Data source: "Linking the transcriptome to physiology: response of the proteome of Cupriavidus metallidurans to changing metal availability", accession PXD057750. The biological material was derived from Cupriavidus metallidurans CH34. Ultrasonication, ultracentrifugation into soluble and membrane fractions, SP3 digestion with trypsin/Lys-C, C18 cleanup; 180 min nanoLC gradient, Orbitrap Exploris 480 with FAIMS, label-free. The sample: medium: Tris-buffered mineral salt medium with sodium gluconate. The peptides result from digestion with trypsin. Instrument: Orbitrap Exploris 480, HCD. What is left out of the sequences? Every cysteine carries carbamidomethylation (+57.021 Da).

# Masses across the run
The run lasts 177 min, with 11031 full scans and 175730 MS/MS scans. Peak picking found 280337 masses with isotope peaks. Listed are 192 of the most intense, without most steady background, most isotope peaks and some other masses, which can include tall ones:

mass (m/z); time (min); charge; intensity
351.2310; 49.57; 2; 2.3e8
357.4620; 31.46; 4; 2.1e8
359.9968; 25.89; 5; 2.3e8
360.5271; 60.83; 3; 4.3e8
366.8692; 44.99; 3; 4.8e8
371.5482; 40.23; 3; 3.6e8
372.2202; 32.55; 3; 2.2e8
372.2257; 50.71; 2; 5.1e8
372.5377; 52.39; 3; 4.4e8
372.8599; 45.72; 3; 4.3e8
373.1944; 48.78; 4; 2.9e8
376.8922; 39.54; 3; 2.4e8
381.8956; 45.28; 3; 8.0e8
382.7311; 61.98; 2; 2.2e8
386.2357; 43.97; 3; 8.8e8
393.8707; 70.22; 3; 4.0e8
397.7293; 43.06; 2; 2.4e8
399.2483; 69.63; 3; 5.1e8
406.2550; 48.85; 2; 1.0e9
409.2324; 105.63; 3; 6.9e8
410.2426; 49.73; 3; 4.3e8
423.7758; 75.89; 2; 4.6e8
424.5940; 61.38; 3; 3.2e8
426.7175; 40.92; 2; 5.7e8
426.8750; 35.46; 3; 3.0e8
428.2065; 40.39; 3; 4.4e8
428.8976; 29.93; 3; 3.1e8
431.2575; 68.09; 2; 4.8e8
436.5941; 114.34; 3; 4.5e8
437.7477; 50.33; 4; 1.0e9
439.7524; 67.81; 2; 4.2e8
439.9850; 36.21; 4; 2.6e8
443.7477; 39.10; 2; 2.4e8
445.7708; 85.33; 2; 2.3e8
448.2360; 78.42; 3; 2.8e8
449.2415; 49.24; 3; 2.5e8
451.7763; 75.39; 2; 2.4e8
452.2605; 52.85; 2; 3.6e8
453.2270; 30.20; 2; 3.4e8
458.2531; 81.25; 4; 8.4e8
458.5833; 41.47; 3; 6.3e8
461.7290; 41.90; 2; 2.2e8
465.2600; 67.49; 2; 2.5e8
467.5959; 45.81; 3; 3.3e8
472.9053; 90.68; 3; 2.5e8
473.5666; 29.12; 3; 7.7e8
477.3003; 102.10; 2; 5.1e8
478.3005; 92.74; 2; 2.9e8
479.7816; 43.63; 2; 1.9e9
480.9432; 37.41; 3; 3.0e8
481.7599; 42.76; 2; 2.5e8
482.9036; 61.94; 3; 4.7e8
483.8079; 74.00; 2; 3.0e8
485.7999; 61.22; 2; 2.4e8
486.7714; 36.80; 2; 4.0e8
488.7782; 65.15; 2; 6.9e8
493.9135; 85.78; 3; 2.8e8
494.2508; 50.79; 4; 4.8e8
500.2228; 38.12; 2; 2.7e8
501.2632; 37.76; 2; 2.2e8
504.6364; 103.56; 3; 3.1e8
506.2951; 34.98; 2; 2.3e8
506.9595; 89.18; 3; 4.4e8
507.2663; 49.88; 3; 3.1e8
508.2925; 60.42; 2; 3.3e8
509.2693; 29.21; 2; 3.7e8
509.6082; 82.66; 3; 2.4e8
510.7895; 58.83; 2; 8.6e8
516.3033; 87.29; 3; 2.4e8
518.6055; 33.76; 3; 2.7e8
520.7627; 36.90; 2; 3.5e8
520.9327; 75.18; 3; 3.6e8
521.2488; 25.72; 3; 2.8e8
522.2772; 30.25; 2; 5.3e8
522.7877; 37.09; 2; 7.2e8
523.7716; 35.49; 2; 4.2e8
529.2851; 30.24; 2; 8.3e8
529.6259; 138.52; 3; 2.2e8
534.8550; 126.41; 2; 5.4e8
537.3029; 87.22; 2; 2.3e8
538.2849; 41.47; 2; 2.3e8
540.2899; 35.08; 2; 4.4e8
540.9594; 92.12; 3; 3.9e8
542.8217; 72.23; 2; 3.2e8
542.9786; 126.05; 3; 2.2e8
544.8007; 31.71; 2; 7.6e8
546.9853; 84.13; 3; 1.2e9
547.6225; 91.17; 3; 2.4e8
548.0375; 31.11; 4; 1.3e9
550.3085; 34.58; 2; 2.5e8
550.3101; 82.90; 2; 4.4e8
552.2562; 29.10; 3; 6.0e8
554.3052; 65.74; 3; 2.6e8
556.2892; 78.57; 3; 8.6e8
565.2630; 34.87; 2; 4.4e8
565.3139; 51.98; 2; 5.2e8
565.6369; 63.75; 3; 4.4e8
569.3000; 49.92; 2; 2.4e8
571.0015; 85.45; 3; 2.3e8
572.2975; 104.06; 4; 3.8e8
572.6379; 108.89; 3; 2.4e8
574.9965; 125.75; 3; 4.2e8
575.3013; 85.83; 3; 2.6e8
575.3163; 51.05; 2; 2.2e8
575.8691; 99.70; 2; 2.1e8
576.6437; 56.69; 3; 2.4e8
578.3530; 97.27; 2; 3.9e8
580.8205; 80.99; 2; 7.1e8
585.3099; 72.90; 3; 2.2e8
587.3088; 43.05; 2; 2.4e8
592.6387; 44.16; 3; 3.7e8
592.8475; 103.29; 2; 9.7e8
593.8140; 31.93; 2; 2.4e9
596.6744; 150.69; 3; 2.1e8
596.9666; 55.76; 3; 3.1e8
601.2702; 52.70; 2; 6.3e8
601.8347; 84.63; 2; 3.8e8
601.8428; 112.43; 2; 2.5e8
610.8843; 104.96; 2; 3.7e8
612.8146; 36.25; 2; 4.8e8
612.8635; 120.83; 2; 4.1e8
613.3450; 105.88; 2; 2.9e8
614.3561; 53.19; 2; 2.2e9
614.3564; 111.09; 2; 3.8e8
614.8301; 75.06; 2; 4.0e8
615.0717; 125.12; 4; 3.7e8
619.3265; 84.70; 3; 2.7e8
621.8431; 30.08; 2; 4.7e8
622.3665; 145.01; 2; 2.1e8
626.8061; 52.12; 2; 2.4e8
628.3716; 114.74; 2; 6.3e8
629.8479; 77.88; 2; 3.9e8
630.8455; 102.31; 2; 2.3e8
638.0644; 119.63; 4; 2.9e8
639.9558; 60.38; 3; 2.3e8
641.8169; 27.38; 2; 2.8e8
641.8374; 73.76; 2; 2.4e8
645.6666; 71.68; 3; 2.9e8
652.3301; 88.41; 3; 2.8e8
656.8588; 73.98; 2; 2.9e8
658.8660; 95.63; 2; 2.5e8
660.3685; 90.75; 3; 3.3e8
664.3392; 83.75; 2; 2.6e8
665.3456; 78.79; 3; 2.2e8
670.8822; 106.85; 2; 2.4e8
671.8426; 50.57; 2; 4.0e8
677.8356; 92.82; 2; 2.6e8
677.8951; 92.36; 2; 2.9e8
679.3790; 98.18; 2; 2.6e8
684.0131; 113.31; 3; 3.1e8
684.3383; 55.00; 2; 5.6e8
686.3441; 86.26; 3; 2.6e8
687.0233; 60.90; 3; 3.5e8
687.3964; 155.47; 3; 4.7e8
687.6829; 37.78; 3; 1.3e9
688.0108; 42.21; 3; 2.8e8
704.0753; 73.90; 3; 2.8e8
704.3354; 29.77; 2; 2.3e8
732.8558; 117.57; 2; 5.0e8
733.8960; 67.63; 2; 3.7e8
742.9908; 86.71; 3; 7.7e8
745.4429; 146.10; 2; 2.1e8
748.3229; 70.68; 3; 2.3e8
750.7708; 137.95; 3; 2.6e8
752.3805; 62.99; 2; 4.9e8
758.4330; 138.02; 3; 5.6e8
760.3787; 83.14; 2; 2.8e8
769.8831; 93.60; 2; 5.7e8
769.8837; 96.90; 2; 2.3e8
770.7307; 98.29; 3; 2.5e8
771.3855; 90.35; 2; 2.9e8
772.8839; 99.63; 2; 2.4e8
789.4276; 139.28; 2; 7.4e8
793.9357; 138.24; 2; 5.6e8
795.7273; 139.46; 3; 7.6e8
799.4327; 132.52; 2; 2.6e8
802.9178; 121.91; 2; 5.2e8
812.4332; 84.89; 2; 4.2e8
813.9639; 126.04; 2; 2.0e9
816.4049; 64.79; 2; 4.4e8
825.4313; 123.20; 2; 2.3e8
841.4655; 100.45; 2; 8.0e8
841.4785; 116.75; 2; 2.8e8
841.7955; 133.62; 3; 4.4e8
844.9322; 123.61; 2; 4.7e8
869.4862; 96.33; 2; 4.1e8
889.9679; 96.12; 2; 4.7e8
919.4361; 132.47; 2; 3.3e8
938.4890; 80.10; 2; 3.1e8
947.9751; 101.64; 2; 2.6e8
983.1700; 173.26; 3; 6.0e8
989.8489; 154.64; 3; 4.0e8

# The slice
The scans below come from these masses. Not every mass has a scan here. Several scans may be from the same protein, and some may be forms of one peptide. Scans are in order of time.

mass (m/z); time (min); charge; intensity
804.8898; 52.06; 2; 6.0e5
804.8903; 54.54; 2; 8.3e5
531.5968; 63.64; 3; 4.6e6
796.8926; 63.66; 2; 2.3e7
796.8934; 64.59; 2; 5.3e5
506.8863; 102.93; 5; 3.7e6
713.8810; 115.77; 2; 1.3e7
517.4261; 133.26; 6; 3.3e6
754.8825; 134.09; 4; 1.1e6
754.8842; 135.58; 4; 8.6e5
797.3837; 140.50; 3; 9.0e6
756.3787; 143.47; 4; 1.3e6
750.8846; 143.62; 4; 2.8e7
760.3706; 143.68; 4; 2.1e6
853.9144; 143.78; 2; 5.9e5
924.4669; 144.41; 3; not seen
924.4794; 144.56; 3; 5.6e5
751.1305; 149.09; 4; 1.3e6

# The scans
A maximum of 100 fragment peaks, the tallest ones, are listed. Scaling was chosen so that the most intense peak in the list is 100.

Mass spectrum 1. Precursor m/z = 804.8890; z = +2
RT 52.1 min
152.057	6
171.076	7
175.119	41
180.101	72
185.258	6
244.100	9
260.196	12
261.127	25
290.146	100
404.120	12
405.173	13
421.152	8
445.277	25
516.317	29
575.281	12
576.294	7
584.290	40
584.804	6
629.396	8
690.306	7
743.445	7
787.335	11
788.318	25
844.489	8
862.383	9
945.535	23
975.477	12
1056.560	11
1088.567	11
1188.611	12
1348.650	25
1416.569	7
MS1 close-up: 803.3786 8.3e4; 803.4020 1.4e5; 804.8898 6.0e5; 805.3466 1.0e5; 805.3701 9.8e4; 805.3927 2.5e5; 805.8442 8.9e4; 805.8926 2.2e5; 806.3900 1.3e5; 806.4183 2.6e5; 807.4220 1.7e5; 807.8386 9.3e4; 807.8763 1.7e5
Best match: LM(+15.99)CDQTTNIAGQLK, high, 99%
Source protein: Extra-cytoplasmic Solute Receptor (bug, Q1LS60)
Peak annotations:
260.20 → y2 +LK
445.28 → y4 +GQ
516.32 → y5 +A
629.40 → y6 +I
743.45 → y7 +N
844.49 → y8 +T
945.54 → y9 +T
1188.61 → y11 +DQ
1348.65 → y12 +C
261.13 → b2 +LM(+15.99)
421.15 → b3 +C
1056.56 → y10-17
404.12 → CDQ internal

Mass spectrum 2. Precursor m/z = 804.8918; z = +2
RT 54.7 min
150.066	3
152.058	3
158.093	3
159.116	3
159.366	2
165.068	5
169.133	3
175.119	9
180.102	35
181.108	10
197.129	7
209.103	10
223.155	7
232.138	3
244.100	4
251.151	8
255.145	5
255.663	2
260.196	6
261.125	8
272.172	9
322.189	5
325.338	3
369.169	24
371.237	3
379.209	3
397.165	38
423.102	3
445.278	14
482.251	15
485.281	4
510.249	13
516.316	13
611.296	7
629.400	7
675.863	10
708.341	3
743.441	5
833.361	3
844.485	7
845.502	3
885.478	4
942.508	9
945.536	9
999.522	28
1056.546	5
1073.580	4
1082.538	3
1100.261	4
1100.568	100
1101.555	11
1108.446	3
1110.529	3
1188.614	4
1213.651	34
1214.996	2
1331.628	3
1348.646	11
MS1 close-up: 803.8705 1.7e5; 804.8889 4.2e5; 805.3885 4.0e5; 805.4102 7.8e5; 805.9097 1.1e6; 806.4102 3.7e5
Same precursor as scan 1, but 3 min later. Shared peaks include scan 1's y4, y5, y6, y7, y8, y9, y11 and y12.
Best match: LM(+15.99)CDQTTNIAGQLK, high, 99%
Source protein: Extra-cytoplasmic Solute Receptor (bug, Q1LS60)
Peak annotations:
260.20 → y2 +LK
445.28 → y4 +GQ
516.32 → y5 +A
629.40 → y6 +I
743.44 → y7 +N
844.49 → y8 +T
945.54 → y9 +T
1073.58 → y10 +Q
1188.61 → y11 +D
1348.65 → y12 +C
261.13 → b2 +LM(+15.99)
1331.63 → y12-17
197.13 → b2-64

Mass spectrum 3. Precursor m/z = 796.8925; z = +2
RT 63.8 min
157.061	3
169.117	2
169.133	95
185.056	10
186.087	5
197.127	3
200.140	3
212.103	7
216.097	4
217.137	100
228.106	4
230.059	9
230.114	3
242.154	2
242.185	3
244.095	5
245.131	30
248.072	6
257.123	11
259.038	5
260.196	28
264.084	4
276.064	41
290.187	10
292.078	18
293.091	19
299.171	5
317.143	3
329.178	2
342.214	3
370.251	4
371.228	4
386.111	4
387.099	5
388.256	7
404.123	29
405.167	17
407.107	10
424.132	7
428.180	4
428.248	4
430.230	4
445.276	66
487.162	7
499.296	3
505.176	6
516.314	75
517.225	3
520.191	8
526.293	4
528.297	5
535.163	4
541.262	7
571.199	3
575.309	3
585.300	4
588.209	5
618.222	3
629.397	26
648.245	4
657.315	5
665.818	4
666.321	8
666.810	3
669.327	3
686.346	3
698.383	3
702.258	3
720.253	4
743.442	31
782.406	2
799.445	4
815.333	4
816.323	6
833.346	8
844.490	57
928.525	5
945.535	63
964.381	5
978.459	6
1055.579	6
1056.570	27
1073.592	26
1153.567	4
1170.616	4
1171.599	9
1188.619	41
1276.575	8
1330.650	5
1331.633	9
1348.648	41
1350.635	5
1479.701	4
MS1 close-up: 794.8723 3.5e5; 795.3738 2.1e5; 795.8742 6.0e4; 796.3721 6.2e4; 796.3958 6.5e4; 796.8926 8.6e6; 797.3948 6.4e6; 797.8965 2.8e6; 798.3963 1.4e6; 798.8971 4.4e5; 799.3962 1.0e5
Against scan 1, this peptide measures about 15.99 Da lighter. The peaks in common include scan 1's y4, y5, y6, y7, y8, y9, y11 and y12. Moved by the same mass: that scan's b2 to 245.13, b3 to 405.17.
Best match: LMCDQTTNIAGQLK, high, 99%
Source protein: Extra-cytoplasmic Solute Receptor (bug, Q1LS60)
Peak annotations:
260.20 → y2 +LK
388.26 → y3 +Q
445.28 → y4 +G
516.31 → y5 +A
629.40 → y6 +I
743.44 → y7 +N
844.49 → y8 +T
945.54 → y9 +T
1073.59 → y10 +Q
1188.62 → y11 +D
1348.65 → y12 +C
1479.70 → y13 +M
245.13 → b2 +LM
405.17 → b3 +C
520.19 → b4 +D
648.25 → b5 +Q
964.38 → b8 +TTN
242.19 → y2-18
371.23 → y3-17
428.25 → y4-17
1055.58 → y10-18
1056.57 → y10-17
528.30 → y10-18^2
1170.62 → y11-18
1171.60 → y11-17
1330.65 → y12-18
1331.63 → y12-17
665.82 → y12-18^2
666.32 → y12-17^2
217.14 → a2
186.09 → GQ internal
212.10 → QT-18 internal
216.10 → TN internal
230.11 → QT internal
244.10 → DQ internal
248.07 → CD-28 internal
257.12 → AGQ internal
264.08 → MC-28 internal
276.06 → CD internal
292.08 → MC internal
299.17 → NIA internal
317.14 → TTN internal
404.12 → CDQ internal
407.11 → MCD internal
430.23 → TTNI internal
535.16 → MCDQ internal

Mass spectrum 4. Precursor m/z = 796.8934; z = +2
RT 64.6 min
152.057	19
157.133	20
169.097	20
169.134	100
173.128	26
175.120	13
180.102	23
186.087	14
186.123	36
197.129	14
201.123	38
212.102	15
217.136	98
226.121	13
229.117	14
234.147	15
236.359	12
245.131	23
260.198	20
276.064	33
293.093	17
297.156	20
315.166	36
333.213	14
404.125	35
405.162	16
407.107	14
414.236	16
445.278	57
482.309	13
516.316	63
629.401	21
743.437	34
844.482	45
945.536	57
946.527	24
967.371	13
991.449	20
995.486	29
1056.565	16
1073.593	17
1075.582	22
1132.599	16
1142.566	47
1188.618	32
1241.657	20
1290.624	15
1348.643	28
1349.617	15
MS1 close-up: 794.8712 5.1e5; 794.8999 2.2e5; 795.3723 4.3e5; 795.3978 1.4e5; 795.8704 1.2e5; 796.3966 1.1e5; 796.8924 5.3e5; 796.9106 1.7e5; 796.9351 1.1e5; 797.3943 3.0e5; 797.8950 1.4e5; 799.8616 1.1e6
Same precursor as scan 3. The peaks in common include scan 3's y5, y6, y7, y8, y9, y10, y11 and y12.
Best match: LMCDQTTNIAGQLK, high, 99%
Source protein: Extra-cytoplasmic Solute Receptor (bug, Q1LS60)
Peak annotations:
260.20 → y2 +LK
445.28 → y4 +GQ
516.32 → y5 +A
629.40 → y6 +I
743.44 → y7 +N
844.48 → y8 +T
945.54 → y9 +T
1073.59 → y10 +Q
1188.62 → y11 +D
1348.64 → y12 +C
245.13 → b2 +LM
405.16 → b3 +C
414.24 → y8-17^2
1056.57 → y10-17
217.14 → a2
186.09 → GQ internal
276.06 → CD internal
404.13 → CDQ internal
407.11 → MCD internal

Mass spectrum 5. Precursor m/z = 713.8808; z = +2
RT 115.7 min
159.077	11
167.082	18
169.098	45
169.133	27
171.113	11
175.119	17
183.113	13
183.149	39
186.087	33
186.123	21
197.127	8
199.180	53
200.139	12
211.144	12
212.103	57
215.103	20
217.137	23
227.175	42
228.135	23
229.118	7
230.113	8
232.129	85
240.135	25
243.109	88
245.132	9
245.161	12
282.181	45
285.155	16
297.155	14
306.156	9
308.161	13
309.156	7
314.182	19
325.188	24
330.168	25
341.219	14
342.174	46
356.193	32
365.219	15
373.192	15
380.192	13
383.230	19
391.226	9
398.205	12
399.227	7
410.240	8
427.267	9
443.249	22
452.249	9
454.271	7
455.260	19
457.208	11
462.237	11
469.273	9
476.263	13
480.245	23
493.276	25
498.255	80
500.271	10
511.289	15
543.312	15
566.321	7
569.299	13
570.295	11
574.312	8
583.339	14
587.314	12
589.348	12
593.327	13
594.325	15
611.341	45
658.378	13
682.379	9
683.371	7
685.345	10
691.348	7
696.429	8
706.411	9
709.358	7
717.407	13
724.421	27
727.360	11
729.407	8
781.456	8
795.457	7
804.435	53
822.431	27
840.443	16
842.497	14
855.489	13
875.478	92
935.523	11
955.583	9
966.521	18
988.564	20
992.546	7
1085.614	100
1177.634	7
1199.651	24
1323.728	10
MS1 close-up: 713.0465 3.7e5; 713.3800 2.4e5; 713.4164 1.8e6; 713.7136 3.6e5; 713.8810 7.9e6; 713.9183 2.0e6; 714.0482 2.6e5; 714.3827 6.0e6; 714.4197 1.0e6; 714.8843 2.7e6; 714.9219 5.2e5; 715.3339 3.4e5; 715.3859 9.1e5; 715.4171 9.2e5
Best match: GTAPALTDILGGQVN, high, 99%
Source protein: Extra-cytoplasmic Solute Receptor (bug, Q1LS60)
Peak annotations:
232.13 → y2 +VN
587.31 → y6
159.08 → b2 +GT
230.11 → b3 +A
398.21 → b5 +PA
511.29 → b6 +L
727.36 → b8 +TD
840.44 → b9 +I
215.10 → y2-17
342.17 → y3-18
457.21 → y5-17
683.37 → y7-17
212.10 → b3-18
309.16 → b4-18
380.19 → b5-18
493.28 → b6-18
594.33 → b7-18
709.36 → b8-18
822.43 → b9-18
935.52 → b10-18
992.55 → b11-18

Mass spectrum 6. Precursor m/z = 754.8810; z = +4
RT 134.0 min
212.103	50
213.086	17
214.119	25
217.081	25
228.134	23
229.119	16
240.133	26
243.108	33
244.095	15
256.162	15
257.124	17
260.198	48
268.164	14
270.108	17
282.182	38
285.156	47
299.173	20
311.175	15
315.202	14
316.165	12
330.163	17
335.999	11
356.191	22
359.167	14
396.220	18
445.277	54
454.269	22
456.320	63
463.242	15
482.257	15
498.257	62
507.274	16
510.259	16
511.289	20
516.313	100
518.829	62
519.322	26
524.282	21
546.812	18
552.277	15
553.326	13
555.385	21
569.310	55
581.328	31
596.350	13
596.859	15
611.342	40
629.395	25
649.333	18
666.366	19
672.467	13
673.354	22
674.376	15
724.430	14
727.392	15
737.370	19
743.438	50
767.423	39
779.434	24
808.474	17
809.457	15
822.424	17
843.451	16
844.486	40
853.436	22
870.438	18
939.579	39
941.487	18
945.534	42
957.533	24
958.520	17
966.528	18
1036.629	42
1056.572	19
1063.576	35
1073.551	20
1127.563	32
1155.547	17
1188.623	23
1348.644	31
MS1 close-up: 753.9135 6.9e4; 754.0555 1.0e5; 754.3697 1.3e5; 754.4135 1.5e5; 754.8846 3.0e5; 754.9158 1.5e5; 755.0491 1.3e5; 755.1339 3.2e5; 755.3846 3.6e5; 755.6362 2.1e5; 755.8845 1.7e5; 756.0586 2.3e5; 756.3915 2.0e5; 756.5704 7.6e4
Compared with scan 2, the neutral mass is about 1407.73 Da heavier. Recurring here: scan 2's y4, y5, y6, y7, y8, y9, y11 and y12.
Best match: GTAPALTDILGGQVNLM(+15.99)CDQTTNIAGQLK, fairly high, 90%
Source protein: Extra-cytoplasmic Solute Receptor (bug, Q1LS60)
Peak annotations:
260.20 → y2 +LK
445.28 → y4 +GQ
516.31 → y5 +A
629.40 → y6 +I
315.20 → y6^2
743.44 → y7 +N
844.49 → y8 +T
945.53 → y9 +T
1188.62 → y11 +DQ
1348.64 → y12 +C
511.29 → b6
1056.57 → y10-17
212.10 → b3-18
822.42 → b9-18
228.13 → LGG internal
240.13 → APA internal
243.11 → GGQ internal
257.12 → AGQ internal
282.18 → PAL internal
285.16 → GQV internal
299.17 → NIA internal
330.16 → LTD internal
356.19 → LGGQ internal
498.26 → PALTD internal
611.34 → PALTDI internal

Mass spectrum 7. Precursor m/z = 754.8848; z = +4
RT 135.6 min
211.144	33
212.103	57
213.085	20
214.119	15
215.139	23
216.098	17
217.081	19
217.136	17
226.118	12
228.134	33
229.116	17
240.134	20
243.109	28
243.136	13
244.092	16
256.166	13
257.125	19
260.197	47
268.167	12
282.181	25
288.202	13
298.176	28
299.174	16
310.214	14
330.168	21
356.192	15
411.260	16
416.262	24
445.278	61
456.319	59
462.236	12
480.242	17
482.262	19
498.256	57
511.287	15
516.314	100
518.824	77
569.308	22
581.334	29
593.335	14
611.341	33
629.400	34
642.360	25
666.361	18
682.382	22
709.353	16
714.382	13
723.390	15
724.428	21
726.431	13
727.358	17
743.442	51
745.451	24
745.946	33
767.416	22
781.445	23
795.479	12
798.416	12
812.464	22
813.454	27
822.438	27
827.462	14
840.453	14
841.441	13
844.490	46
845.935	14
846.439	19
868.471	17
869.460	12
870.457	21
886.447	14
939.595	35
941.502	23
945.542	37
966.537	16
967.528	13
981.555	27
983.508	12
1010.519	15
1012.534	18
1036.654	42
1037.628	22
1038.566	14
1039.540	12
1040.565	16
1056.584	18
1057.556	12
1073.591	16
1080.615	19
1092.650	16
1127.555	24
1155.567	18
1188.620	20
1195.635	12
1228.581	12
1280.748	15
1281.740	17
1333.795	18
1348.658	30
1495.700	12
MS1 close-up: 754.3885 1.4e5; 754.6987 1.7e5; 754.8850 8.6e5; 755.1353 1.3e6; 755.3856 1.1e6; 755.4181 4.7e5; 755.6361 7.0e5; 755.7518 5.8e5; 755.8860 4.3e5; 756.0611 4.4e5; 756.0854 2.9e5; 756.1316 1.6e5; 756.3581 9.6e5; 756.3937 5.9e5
The same precursor as scan 6, but 2 min later. The peaks in common include that scan's y4, y5, y6, y7, y8, y9, y11 and y12.
Best match: GTAPALTDILGGQVNLM(+15.99)CDQTTNIAGQLK, high, 99%
Source protein: Extra-cytoplasmic Solute Receptor (bug, Q1LS60)
Peak annotations:
260.20 → y2 +LK
445.28 → y4 +GQ
516.31 → y5 +A
629.40 → y6 +I
743.44 → y7 +N
844.49 → y8 +T
945.54 → y9 +T
1073.59 → y10 +Q
1188.62 → y11 +D
1348.66 → y12 +C
1495.70 → y13 +M(+15.99)
511.29 → b6
727.36 → b8 +TD
840.45 → b9 +I
1195.64 → b13
827.46 → y8-17
1056.58 → y10-17
212.10 → b3-18
709.35 → b8-18
822.44 → b9-18
228.13 → LGG internal
240.13 → APA internal
243.11 → GGQ internal
257.13 → AGQ internal
282.18 → PAL internal
299.17 → NIA internal
330.17 → LTD internal
356.19 → LGGQ internal
498.26 → PALTD internal
611.34 → PALTDI internal

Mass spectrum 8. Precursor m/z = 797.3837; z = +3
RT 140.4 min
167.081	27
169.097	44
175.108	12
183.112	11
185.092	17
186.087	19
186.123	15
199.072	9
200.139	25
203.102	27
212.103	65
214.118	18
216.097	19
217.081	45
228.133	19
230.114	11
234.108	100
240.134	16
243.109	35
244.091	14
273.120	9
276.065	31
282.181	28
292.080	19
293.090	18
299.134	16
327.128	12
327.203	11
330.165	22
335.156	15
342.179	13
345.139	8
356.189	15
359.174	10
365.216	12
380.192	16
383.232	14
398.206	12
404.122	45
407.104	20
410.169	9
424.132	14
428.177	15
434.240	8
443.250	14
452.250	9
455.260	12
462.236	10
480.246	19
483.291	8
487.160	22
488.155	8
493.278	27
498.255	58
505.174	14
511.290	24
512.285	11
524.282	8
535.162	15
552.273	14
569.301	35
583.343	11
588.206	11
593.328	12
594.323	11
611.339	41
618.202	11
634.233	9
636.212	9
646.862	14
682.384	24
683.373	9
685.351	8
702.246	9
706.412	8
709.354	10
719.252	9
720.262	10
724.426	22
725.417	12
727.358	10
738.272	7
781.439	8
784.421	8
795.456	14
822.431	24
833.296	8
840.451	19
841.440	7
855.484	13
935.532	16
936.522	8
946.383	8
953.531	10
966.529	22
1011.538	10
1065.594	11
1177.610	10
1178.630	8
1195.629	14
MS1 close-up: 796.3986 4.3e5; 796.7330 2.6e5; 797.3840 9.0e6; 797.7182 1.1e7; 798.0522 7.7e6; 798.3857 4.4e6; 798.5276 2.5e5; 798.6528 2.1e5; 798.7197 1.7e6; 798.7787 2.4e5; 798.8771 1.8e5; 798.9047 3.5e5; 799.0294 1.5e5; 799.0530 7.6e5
Against scan 5, this peptide measures about 963.38 Da heavier. Recurring here: that scan's b3, b5, b6, b8 and b9.
Best match: GTAPALTDILGGQVNLMCDQTTN, fairly high, 90%
Source protein: Extra-cytoplasmic Solute Receptor (bug, Q1LS60)
Peak annotations:
234.11 → y2 +TN
335.16 → y3 +T
738.27 → y6 +CDQ
230.11 → b3 +GTA
398.21 → b5 +PA
511.29 → b6 +L
727.36 → b8 +TD
840.45 → b9 +I
953.53 → b10 +L
1195.63 → b13 +GGQ
216.10 → y2-18
217.08 → y2-17
720.26 → y6-18
212.10 → b3-18
380.19 → b5-18
493.28 → b6-18
594.32 → b7-18
709.35 → b8-18
822.43 → b9-18
935.53 → b10-18
1177.61 → b13-18
483.29 → a6
228.13 → LGG internal
240.13 → APA internal
243.11 → GGQ internal
282.18 → PAL internal
327.13 → DQT-18 internal
327.20 → VNL internal
330.17 → LTD internal
342.18 → QVN internal
345.14 → DQT internal
359.17 → NLM internal
383.23 → PALT internal
404.12 → CDQ internal
407.10 → MCD internal
443.25 → LTDI internal
455.26 → QVNL internal
498.26 → PALTD internal
505.17 → CDQT internal
535.16 → MCDQ internal
611.34 → PALTDI internal

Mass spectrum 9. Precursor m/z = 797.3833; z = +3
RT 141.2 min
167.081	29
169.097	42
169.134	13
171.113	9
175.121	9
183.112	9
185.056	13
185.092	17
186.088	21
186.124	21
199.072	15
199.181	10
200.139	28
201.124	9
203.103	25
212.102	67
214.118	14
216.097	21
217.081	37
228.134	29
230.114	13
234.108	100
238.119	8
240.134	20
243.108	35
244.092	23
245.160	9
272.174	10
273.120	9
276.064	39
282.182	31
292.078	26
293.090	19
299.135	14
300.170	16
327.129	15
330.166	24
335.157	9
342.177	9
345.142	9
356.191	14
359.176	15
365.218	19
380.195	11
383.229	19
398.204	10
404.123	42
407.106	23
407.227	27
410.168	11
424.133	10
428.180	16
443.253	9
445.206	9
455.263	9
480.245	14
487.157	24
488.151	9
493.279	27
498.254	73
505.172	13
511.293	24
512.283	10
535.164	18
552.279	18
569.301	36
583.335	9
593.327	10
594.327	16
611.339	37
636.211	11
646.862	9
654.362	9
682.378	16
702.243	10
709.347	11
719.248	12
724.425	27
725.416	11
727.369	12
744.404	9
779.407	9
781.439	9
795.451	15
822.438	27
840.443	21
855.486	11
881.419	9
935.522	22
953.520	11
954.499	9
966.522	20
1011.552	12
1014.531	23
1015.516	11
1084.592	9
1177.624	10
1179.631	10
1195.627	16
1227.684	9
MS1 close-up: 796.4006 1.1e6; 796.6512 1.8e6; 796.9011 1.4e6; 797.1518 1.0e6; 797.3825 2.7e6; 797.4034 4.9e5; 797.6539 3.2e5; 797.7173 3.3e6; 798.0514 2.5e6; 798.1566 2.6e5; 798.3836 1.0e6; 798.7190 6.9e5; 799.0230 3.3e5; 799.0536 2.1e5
Same precursor as scan 8. Shared peaks include scan 8's b5, b6, b8, b9, b10, b13, y2 and y3.
Best match: GTAPALTDILGGQVNLMCDQTTN, fairly high, 90%
Source protein: Extra-cytoplasmic Solute Receptor (bug, Q1LS60)
Peak annotations:
234.11 → y2 +TN
335.16 → y3 +T
230.11 → b3 +GTA
398.20 → b5 +PA
511.29 → b6 +L
727.37 → b8 +TD
840.44 → b9 +I
953.52 → b10 +L
1195.63 → b13 +GGQ
216.10 → y2-18
217.08 → y2-17
445.21 → y4-18
212.10 → b3-18
380.20 → b5-18
493.28 → b6-18
594.33 → b7-18
709.35 → b8-18
822.44 → b9-18
935.52 → b10-18
1177.62 → b13-18
228.13 → LGG internal
240.13 → APA internal
243.11 → GGQ internal
282.18 → PAL internal
327.13 → DQT-18 internal
330.17 → LTD internal
342.18 → QVN internal
345.14 → DQT internal
356.19 → LGGQ internal
359.18 → NLM internal
383.23 → PALT internal
404.12 → CDQ internal
407.11 → MCD internal
443.25 → LTDI internal
455.26 → QVNL internal
498.25 → PALTD internal
505.17 → CDQT internal
535.16 → MCDQ internal
611.34 → PALTDI internal

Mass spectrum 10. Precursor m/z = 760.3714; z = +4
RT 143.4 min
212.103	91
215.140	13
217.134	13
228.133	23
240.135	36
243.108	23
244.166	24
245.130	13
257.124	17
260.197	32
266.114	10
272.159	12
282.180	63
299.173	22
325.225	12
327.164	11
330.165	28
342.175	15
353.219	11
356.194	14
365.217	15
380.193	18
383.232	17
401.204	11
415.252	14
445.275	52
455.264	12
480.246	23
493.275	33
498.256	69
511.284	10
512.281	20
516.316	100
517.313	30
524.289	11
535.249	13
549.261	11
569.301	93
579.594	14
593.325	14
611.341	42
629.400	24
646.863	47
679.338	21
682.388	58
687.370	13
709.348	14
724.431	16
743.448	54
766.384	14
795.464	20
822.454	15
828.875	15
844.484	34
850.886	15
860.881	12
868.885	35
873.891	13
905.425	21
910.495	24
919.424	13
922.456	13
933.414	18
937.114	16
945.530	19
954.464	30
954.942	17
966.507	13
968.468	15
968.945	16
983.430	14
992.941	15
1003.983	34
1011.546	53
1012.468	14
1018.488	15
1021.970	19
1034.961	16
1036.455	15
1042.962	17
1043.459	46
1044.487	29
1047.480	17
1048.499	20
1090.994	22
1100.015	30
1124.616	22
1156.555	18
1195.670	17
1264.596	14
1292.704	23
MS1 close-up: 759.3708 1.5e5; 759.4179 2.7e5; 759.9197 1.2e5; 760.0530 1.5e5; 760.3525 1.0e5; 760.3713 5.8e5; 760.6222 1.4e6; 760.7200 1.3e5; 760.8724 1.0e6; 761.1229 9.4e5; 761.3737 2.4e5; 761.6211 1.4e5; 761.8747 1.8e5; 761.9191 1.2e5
Best match: GTAPALTDILGGQVNLMCDQTTNIAGQLK plus a calcium ion in place of two protons (+37.947 Da), site not determined, low, 40%; or another sequence or form, low, 60%
Source protein: Extra-cytoplasmic Solute Receptor (bug, Q1LS60), if the peptide is right
Peak annotations:
260.20 → y2 +LK
445.28 → y4 +GQ
516.32 → y5 +A
629.40 → y6 +I
743.45 → y7 +N
844.48 → y8 +T
945.53 → y9 +T
1043.46 → y19^2
1100.02 → y20^2 +L
1156.56 → y21^2 +I
1264.60 → y23^2 +TD
327.16 → b4
511.28 → b6 +AL
1034.96 → y19-17^2
1090.99 → y20-18^2
212.10 → b3-18
380.19 → b5-18
493.28 → b6-18
709.35 → b8-18
299.17 → a4
228.13 → LGG internal
240.14 → APA internal
243.11 → GGQ internal
257.12 → AGQ internal
282.18 → PAL internal
330.17 → LTD internal
342.18 → QVN internal
353.22 → APAL internal
356.19 → LGGQ internal
401.20 → ALTD internal
498.26 → PALTD internal
611.34 → PALTDI internal

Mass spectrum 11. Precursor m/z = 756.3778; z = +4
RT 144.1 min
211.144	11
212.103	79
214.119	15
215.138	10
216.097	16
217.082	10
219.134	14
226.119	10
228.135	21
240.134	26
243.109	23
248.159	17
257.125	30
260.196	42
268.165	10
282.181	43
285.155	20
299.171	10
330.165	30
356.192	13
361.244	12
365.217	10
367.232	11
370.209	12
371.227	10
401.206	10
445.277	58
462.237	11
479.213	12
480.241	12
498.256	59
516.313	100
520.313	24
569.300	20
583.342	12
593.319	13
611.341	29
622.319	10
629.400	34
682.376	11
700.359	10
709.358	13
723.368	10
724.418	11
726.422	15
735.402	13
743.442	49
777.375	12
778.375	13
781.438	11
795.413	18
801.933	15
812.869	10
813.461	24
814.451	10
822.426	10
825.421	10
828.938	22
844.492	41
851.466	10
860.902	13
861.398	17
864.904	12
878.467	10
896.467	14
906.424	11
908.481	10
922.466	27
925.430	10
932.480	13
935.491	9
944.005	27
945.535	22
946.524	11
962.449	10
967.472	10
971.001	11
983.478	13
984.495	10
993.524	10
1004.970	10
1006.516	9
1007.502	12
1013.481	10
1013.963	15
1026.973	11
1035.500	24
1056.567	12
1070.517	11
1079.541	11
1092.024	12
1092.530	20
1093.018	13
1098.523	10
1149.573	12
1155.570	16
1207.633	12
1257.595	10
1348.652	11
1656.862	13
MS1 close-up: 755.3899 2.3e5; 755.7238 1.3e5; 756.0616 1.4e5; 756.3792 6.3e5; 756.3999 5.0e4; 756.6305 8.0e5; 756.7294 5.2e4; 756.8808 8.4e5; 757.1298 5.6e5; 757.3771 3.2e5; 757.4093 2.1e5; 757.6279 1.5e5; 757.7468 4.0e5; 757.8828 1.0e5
Best match: GTAPALTDILGGQVNLMCDQTTNIAGQLK, carrying a sodium ion in place of a proton (+21.982 Da) at an undetermined site, low, 40%; or another sequence or form, low, 60%
Source protein: Extra-cytoplasmic Solute Receptor (bug, Q1LS60), if the peptide is right
Peak annotations:
260.20 → y2 +LK
445.28 → y4 +GQ
516.31 → y5 +A
629.40 → y6 +I
743.44 → y7 +N
844.49 → y8 +T
945.54 → y9 +T
864.90 → y15^2
1035.50 → y19^2
1092.02 → y20^2 +L
1348.65 → y25^2
371.23 → y3-17
726.42 → y7-17
1056.57 → y10-17
1026.97 → y19-17^2
212.10 → b3-18
709.36 → b8-18
822.43 → b9-18
228.14 → LGG internal
240.13 → APA internal
243.11 → GGQ internal
257.13 → AGQ internal
282.18 → PAL internal
285.16 → GQV internal
299.17 → NIA internal
330.17 → LTD internal
356.19 → LGGQ internal
370.21 → IAGQ internal
401.21 → ALTD internal
498.26 → PALTD internal
611.34 → PALTDI internal
1092.53 → y20^2 13C

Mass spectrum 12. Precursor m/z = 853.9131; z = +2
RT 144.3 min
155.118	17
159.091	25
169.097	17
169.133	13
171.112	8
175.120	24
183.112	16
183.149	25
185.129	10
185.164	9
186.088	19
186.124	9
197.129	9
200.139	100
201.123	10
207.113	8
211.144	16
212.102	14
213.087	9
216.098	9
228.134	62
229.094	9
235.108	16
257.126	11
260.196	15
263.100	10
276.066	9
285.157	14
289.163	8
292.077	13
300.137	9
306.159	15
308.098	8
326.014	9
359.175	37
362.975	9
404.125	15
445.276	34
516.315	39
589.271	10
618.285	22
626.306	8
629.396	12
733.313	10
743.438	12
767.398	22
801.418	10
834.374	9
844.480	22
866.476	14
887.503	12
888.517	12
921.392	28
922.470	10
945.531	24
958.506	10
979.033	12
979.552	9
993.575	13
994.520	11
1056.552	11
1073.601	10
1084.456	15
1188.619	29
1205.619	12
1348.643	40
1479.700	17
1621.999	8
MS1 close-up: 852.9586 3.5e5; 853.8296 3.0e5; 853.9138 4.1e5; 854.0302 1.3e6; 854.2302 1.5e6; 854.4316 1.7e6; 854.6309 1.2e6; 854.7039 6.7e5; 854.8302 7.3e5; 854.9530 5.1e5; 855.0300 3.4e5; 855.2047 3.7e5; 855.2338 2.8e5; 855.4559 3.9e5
Against scan 4, this peptide measures about 114.04 Da heavier. Shared peaks include scan 4's y5, y6, y7, y8, y9, y10, y11 and y12. Shifted by that mass: scan 4's b2 to 359.18 (b3 here).
Best match: NLMCDQTTNIAGQLK, high, 99%
Source protein: Extra-cytoplasmic Solute Receptor (bug, Q1LS60)
Peak annotations:
260.20 → y2 +LK
445.28 → y4 +GQ
516.32 → y5 +A
629.40 → y6 +I
743.44 → y7 +N
844.48 → y8 +T
945.53 → y9 +T
1073.60 → y10 +Q
1188.62 → y11 +D
1348.64 → y12 +C
1479.70 → y13 +M
228.13 → b2 +NL
359.18 → b3 +M
1056.55 → y10-17
200.14 → a2
185.13 → IA internal
186.09 → GQ internal
216.10 → TN internal
257.13 → AGQ internal
276.07 → CD internal
292.08 → MC internal
404.13 → CDQ internal

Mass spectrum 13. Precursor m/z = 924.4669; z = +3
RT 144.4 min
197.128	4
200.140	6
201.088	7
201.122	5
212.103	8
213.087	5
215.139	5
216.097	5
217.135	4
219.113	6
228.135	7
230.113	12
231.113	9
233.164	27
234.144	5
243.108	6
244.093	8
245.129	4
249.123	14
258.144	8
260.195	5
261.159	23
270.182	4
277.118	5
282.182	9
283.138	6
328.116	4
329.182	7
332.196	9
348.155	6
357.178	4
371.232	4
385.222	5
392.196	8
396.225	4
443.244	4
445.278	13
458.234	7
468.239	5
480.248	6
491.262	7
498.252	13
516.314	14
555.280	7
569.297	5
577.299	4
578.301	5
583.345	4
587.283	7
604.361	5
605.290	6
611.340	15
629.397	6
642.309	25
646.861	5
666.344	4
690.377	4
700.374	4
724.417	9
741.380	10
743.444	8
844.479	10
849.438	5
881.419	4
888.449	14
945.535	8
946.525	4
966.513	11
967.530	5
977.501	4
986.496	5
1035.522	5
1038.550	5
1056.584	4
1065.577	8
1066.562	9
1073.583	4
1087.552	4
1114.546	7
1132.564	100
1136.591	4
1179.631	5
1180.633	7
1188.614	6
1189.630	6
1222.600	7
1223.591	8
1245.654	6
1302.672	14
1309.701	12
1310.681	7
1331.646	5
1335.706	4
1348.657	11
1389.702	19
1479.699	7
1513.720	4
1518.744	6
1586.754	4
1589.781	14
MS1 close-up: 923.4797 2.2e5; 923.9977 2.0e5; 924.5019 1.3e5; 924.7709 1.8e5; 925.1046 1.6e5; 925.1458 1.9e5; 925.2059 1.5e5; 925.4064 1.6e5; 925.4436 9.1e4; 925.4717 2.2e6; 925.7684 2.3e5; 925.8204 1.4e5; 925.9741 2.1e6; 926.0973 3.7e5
Against scan 12, this peptide measures about 1064.57 Da heavier. The peaks in common include that scan's y6, y7, y8, y9, y10, y11, y12 and y13.
Best match: PALTDILGGQVNLMCDQTTNIAGQLK, fairly high, 90%
Source protein: Extra-cytoplasmic Solute Receptor (bug, Q1LS60)
Peak annotations:
260.20 → y2 +LK
445.28 → y4 +GQ
516.31 → y5 +A
629.40 → y6 +I
743.44 → y7 +N
844.48 → y8 +T
945.54 → y9 +T
1073.58 → y10 +Q
1188.61 → y11 +D
1348.66 → y12 +C
1479.70 → y13 +M
282.18 → b3 +PAL
498.25 → b5 +TD
611.34 → b6 +I
724.42 → b7 +L
966.51 → b10 +GGQ
1065.58 → b11 +V
1179.63 → b12 +N
371.23 → y3-17
1056.58 → y10-17
1331.65 → y12-17
480.25 → b5-18
583.35 → a6
228.14 → LGG internal
243.11 → GGQ internal
329.18 → TNI internal

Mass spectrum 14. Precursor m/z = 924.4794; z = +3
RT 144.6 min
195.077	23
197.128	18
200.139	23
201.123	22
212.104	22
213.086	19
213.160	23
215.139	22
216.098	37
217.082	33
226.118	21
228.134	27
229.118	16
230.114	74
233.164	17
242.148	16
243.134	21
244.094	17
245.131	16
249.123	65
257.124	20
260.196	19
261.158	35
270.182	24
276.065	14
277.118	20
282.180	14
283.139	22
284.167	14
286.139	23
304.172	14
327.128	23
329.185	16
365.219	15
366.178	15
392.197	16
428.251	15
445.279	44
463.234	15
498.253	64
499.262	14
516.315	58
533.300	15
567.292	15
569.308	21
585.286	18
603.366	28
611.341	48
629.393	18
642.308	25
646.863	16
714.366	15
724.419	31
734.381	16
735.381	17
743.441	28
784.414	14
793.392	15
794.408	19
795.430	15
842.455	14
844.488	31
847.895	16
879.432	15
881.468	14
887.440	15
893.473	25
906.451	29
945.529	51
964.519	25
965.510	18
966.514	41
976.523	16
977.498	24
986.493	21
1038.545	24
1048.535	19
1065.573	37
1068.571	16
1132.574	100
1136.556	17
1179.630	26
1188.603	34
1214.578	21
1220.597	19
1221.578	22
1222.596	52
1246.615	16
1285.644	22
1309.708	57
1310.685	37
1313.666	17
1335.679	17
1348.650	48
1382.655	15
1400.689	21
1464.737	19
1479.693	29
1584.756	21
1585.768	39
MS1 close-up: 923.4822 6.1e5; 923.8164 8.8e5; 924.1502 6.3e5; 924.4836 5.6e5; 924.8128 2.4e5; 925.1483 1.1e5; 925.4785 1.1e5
The same precursor as scan 13 and at about the same time. Shared peaks include that scan's y5, y6, y7, y8, y9, y11, y12 and y13.
Best match: PALTDILGGQVNLMCDQTTNIAGQLK, fairly high, 90%
Source protein: Extra-cytoplasmic Solute Receptor (bug, Q1LS60)
Peak annotations:
260.20 → y2 +LK
445.28 → y4 +GQ
516.32 → y5 +A
629.39 → y6 +I
743.44 → y7 +N
844.49 → y8 +T
945.53 → y9 +T
1188.60 → y11 +DQ
1348.65 → y12 +C
1479.69 → y13 +M
282.18 → b3 +PAL
498.25 → b5 +TD
611.34 → b6 +I
724.42 → b7 +L
966.51 → b10 +GGQ
1065.57 → b11 +V
1179.63 → b12 +N
428.25 → y4-17
365.22 → b4-18
228.13 → LGG internal
242.15 → IAG internal
257.12 → AGQ internal

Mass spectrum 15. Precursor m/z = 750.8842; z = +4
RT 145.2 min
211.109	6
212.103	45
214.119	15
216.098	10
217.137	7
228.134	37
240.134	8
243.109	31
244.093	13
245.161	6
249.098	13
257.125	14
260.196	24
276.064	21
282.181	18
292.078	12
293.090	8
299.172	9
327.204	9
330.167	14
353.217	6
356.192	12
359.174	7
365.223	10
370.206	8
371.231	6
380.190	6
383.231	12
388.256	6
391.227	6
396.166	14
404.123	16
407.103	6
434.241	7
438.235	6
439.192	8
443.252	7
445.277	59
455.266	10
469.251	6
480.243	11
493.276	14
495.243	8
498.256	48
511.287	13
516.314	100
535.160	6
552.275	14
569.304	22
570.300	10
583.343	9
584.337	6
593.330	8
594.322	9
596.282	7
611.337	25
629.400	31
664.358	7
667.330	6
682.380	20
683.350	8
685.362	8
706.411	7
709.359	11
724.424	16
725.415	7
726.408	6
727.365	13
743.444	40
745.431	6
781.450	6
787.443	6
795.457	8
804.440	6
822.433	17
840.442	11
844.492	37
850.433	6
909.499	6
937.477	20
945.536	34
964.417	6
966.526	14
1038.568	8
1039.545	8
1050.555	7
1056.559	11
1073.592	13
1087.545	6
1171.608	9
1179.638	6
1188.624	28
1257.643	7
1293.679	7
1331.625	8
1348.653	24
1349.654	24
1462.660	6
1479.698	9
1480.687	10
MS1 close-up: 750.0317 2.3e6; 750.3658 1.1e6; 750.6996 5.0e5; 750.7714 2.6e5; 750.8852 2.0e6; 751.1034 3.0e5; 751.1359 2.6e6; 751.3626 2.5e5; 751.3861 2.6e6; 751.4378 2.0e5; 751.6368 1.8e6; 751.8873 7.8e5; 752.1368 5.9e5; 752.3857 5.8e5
Against scan 6, the neutral mass is about 15.99 Da lighter. The peaks in common include that scan's y4, y5, y6, y7, y8, y9, y11 and y12.
Best match: GTAPALTDILGGQVNLMCDQTTNIAGQLK, high, 99%
Source protein: Extra-cytoplasmic Solute Receptor (bug, Q1LS60)
Peak annotations:
260.20 → y2 +LK
388.26 → y3 +Q
445.28 → y4 +G
516.31 → y5 +A
629.40 → y6 +I
743.44 → y7 +N
844.49 → y8 +T
945.54 → y9 +T
1073.59 → y10 +Q
1188.62 → y11 +D
1348.65 → y12 +C
1479.70 → y13 +M
511.29 → b6
727.37 → b8 +TD
840.44 → b9 +I
371.23 → y3-17
726.41 → y7-17
1056.56 → y10-17
1171.61 → y11-17
1331.63 → y12-17
1462.66 → y13-17
212.10 → b3-18
380.19 → b5-18
493.28 → b6-18
594.32 → b7-18
709.36 → b8-18
822.43 → b9-18
214.12 → VN internal
216.10 → TN internal
228.13 → QV internal
240.13 → APA internal
243.11 → GGQ internal
244.09 → DQ internal
257.13 → AGQ internal
276.06 → CD internal
282.18 → PAL internal
292.08 → MC internal
299.17 → NIA internal
327.20 → VNL internal
330.17 → LTD internal
353.22 → APAL internal
356.19 → LGGQ internal
359.17 → NLM internal
370.21 → IAGQ internal
383.23 → PALT internal
404.12 → CDQ internal
407.10 → MCD internal
443.25 → LTDI internal
455.27 → QVNL internal
498.26 → PALTD internal
611.34 → PALTDI internal
1349.65 → y12 13C

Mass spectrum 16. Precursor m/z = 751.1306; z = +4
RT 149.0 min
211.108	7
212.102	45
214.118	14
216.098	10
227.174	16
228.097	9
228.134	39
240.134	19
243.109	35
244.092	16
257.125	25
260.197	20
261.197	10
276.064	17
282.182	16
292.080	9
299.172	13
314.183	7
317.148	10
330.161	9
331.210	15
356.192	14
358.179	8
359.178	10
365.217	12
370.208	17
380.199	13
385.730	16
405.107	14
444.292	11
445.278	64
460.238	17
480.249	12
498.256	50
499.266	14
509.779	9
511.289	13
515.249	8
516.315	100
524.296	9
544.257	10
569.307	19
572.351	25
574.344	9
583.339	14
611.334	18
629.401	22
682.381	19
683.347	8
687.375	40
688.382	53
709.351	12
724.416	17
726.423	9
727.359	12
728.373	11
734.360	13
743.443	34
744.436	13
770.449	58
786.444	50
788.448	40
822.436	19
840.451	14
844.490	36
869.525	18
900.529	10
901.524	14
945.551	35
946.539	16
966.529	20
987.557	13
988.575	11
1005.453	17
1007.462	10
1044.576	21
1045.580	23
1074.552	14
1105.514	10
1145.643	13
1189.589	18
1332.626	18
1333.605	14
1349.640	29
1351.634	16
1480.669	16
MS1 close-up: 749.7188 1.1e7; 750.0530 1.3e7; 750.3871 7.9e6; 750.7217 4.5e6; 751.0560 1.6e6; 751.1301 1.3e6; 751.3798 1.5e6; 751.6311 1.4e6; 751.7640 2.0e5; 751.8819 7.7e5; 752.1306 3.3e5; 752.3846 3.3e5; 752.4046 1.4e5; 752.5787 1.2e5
Relative to scan 15, the neutral mass is about 0.99 Da heavier. Recurring here: that scan's b8, b9, y2, y4, y5, y6, y7 and y8. Shifted by that mass: scan 15's y12 to 1349.64, y13 to 1480.67.
Best match: GTAPALTDILGGQVNLMCDQ(+0.98)TTNIAGQLK, medium, 80%; or another sequence or form, very low, 20%
Source protein: Extra-cytoplasmic Solute Receptor (bug, Q1LS60), if the peptide is right
Peak annotations:
260.20 → y2 +LK
445.28 → y4 +GQ
516.32 → y5 +A
629.40 → y6 +I
743.44 → y7 +N
844.49 → y8 +T
1349.64 → y12
1480.67 → y13 +M
511.29 → b6
727.36 → b8 +TD
840.45 → b9 +I
726.42 → y7-17
212.10 → b3-18
709.35 → b8-18
822.44 → b9-18
228.13 → LGG internal
240.13 → APA internal
243.11 → GGQ internal
257.13 → AGQ internal
282.18 → PAL internal
299.17 → NIA internal
317.15 → TTN internal
356.19 → LGGQ internal
359.18 → NLM internal
370.21 → IAGQ internal
405.11 → CDQ(+0.98) internal
498.26 → PALTD internal

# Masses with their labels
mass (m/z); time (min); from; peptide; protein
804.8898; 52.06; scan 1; LM(+15.99)CDQTTNIAGQLK; bug
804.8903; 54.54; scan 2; LM(+15.99)CDQTTNIAGQLK; bug
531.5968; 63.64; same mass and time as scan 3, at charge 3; LMCDQTTNIAGQLK; bug
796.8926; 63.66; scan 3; LMCDQTTNIAGQLK; bug
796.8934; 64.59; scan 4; LMCDQTTNIAGQLK; bug
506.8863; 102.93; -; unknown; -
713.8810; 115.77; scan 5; GTAPALTDILGGQVN; bug
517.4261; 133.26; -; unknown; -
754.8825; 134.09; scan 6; GTAPALTDILGGQVNLM(+15.99)CDQTTNIAGQLK; bug
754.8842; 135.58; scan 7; GTAPALTDILGGQVNLM(+15.99)CDQTTNIAGQLK; bug
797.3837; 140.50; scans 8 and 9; GTAPALTDILGGQVNLMCDQTTN; bug
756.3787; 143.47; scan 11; GTAPALTDILGGQVNLMCDQTTNIAGQLK, carrying a sodium ion in place of a proton (+21.982 Da) at an undetermined site (only a guess); bug, if the peptide is right
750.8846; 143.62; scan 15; GTAPALTDILGGQVNLMCDQTTNIAGQLK; bug
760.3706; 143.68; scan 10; GTAPALTDILGGQVNLMCDQTTNIAGQLK with a calcium ion in place of two protons (+37.947 Da); the site is not settled (only a guess); bug, if the peptide is right
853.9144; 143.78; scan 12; NLMCDQTTNIAGQLK; bug
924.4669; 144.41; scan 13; PALTDILGGQVNLMCDQTTNIAGQLK; bug
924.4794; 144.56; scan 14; PALTDILGGQVNLMCDQTTNIAGQLK; bug
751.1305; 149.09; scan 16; GTAPALTDILGGQVNLMCDQ(+0.98)TTNIAGQLK (uncertain); bug, if the peptide is right

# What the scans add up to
- Scans 1, 2, 3, 4, 5, 6, 7, 8, 9, 12, 13, 14 and 15: 6 peptides of Extra-cytoplasmic Solute Receptor (bug, Q1LS60). These scans cover residues 188-216 of its 328 residues. Scans 10, 11 and 16 may belong here too.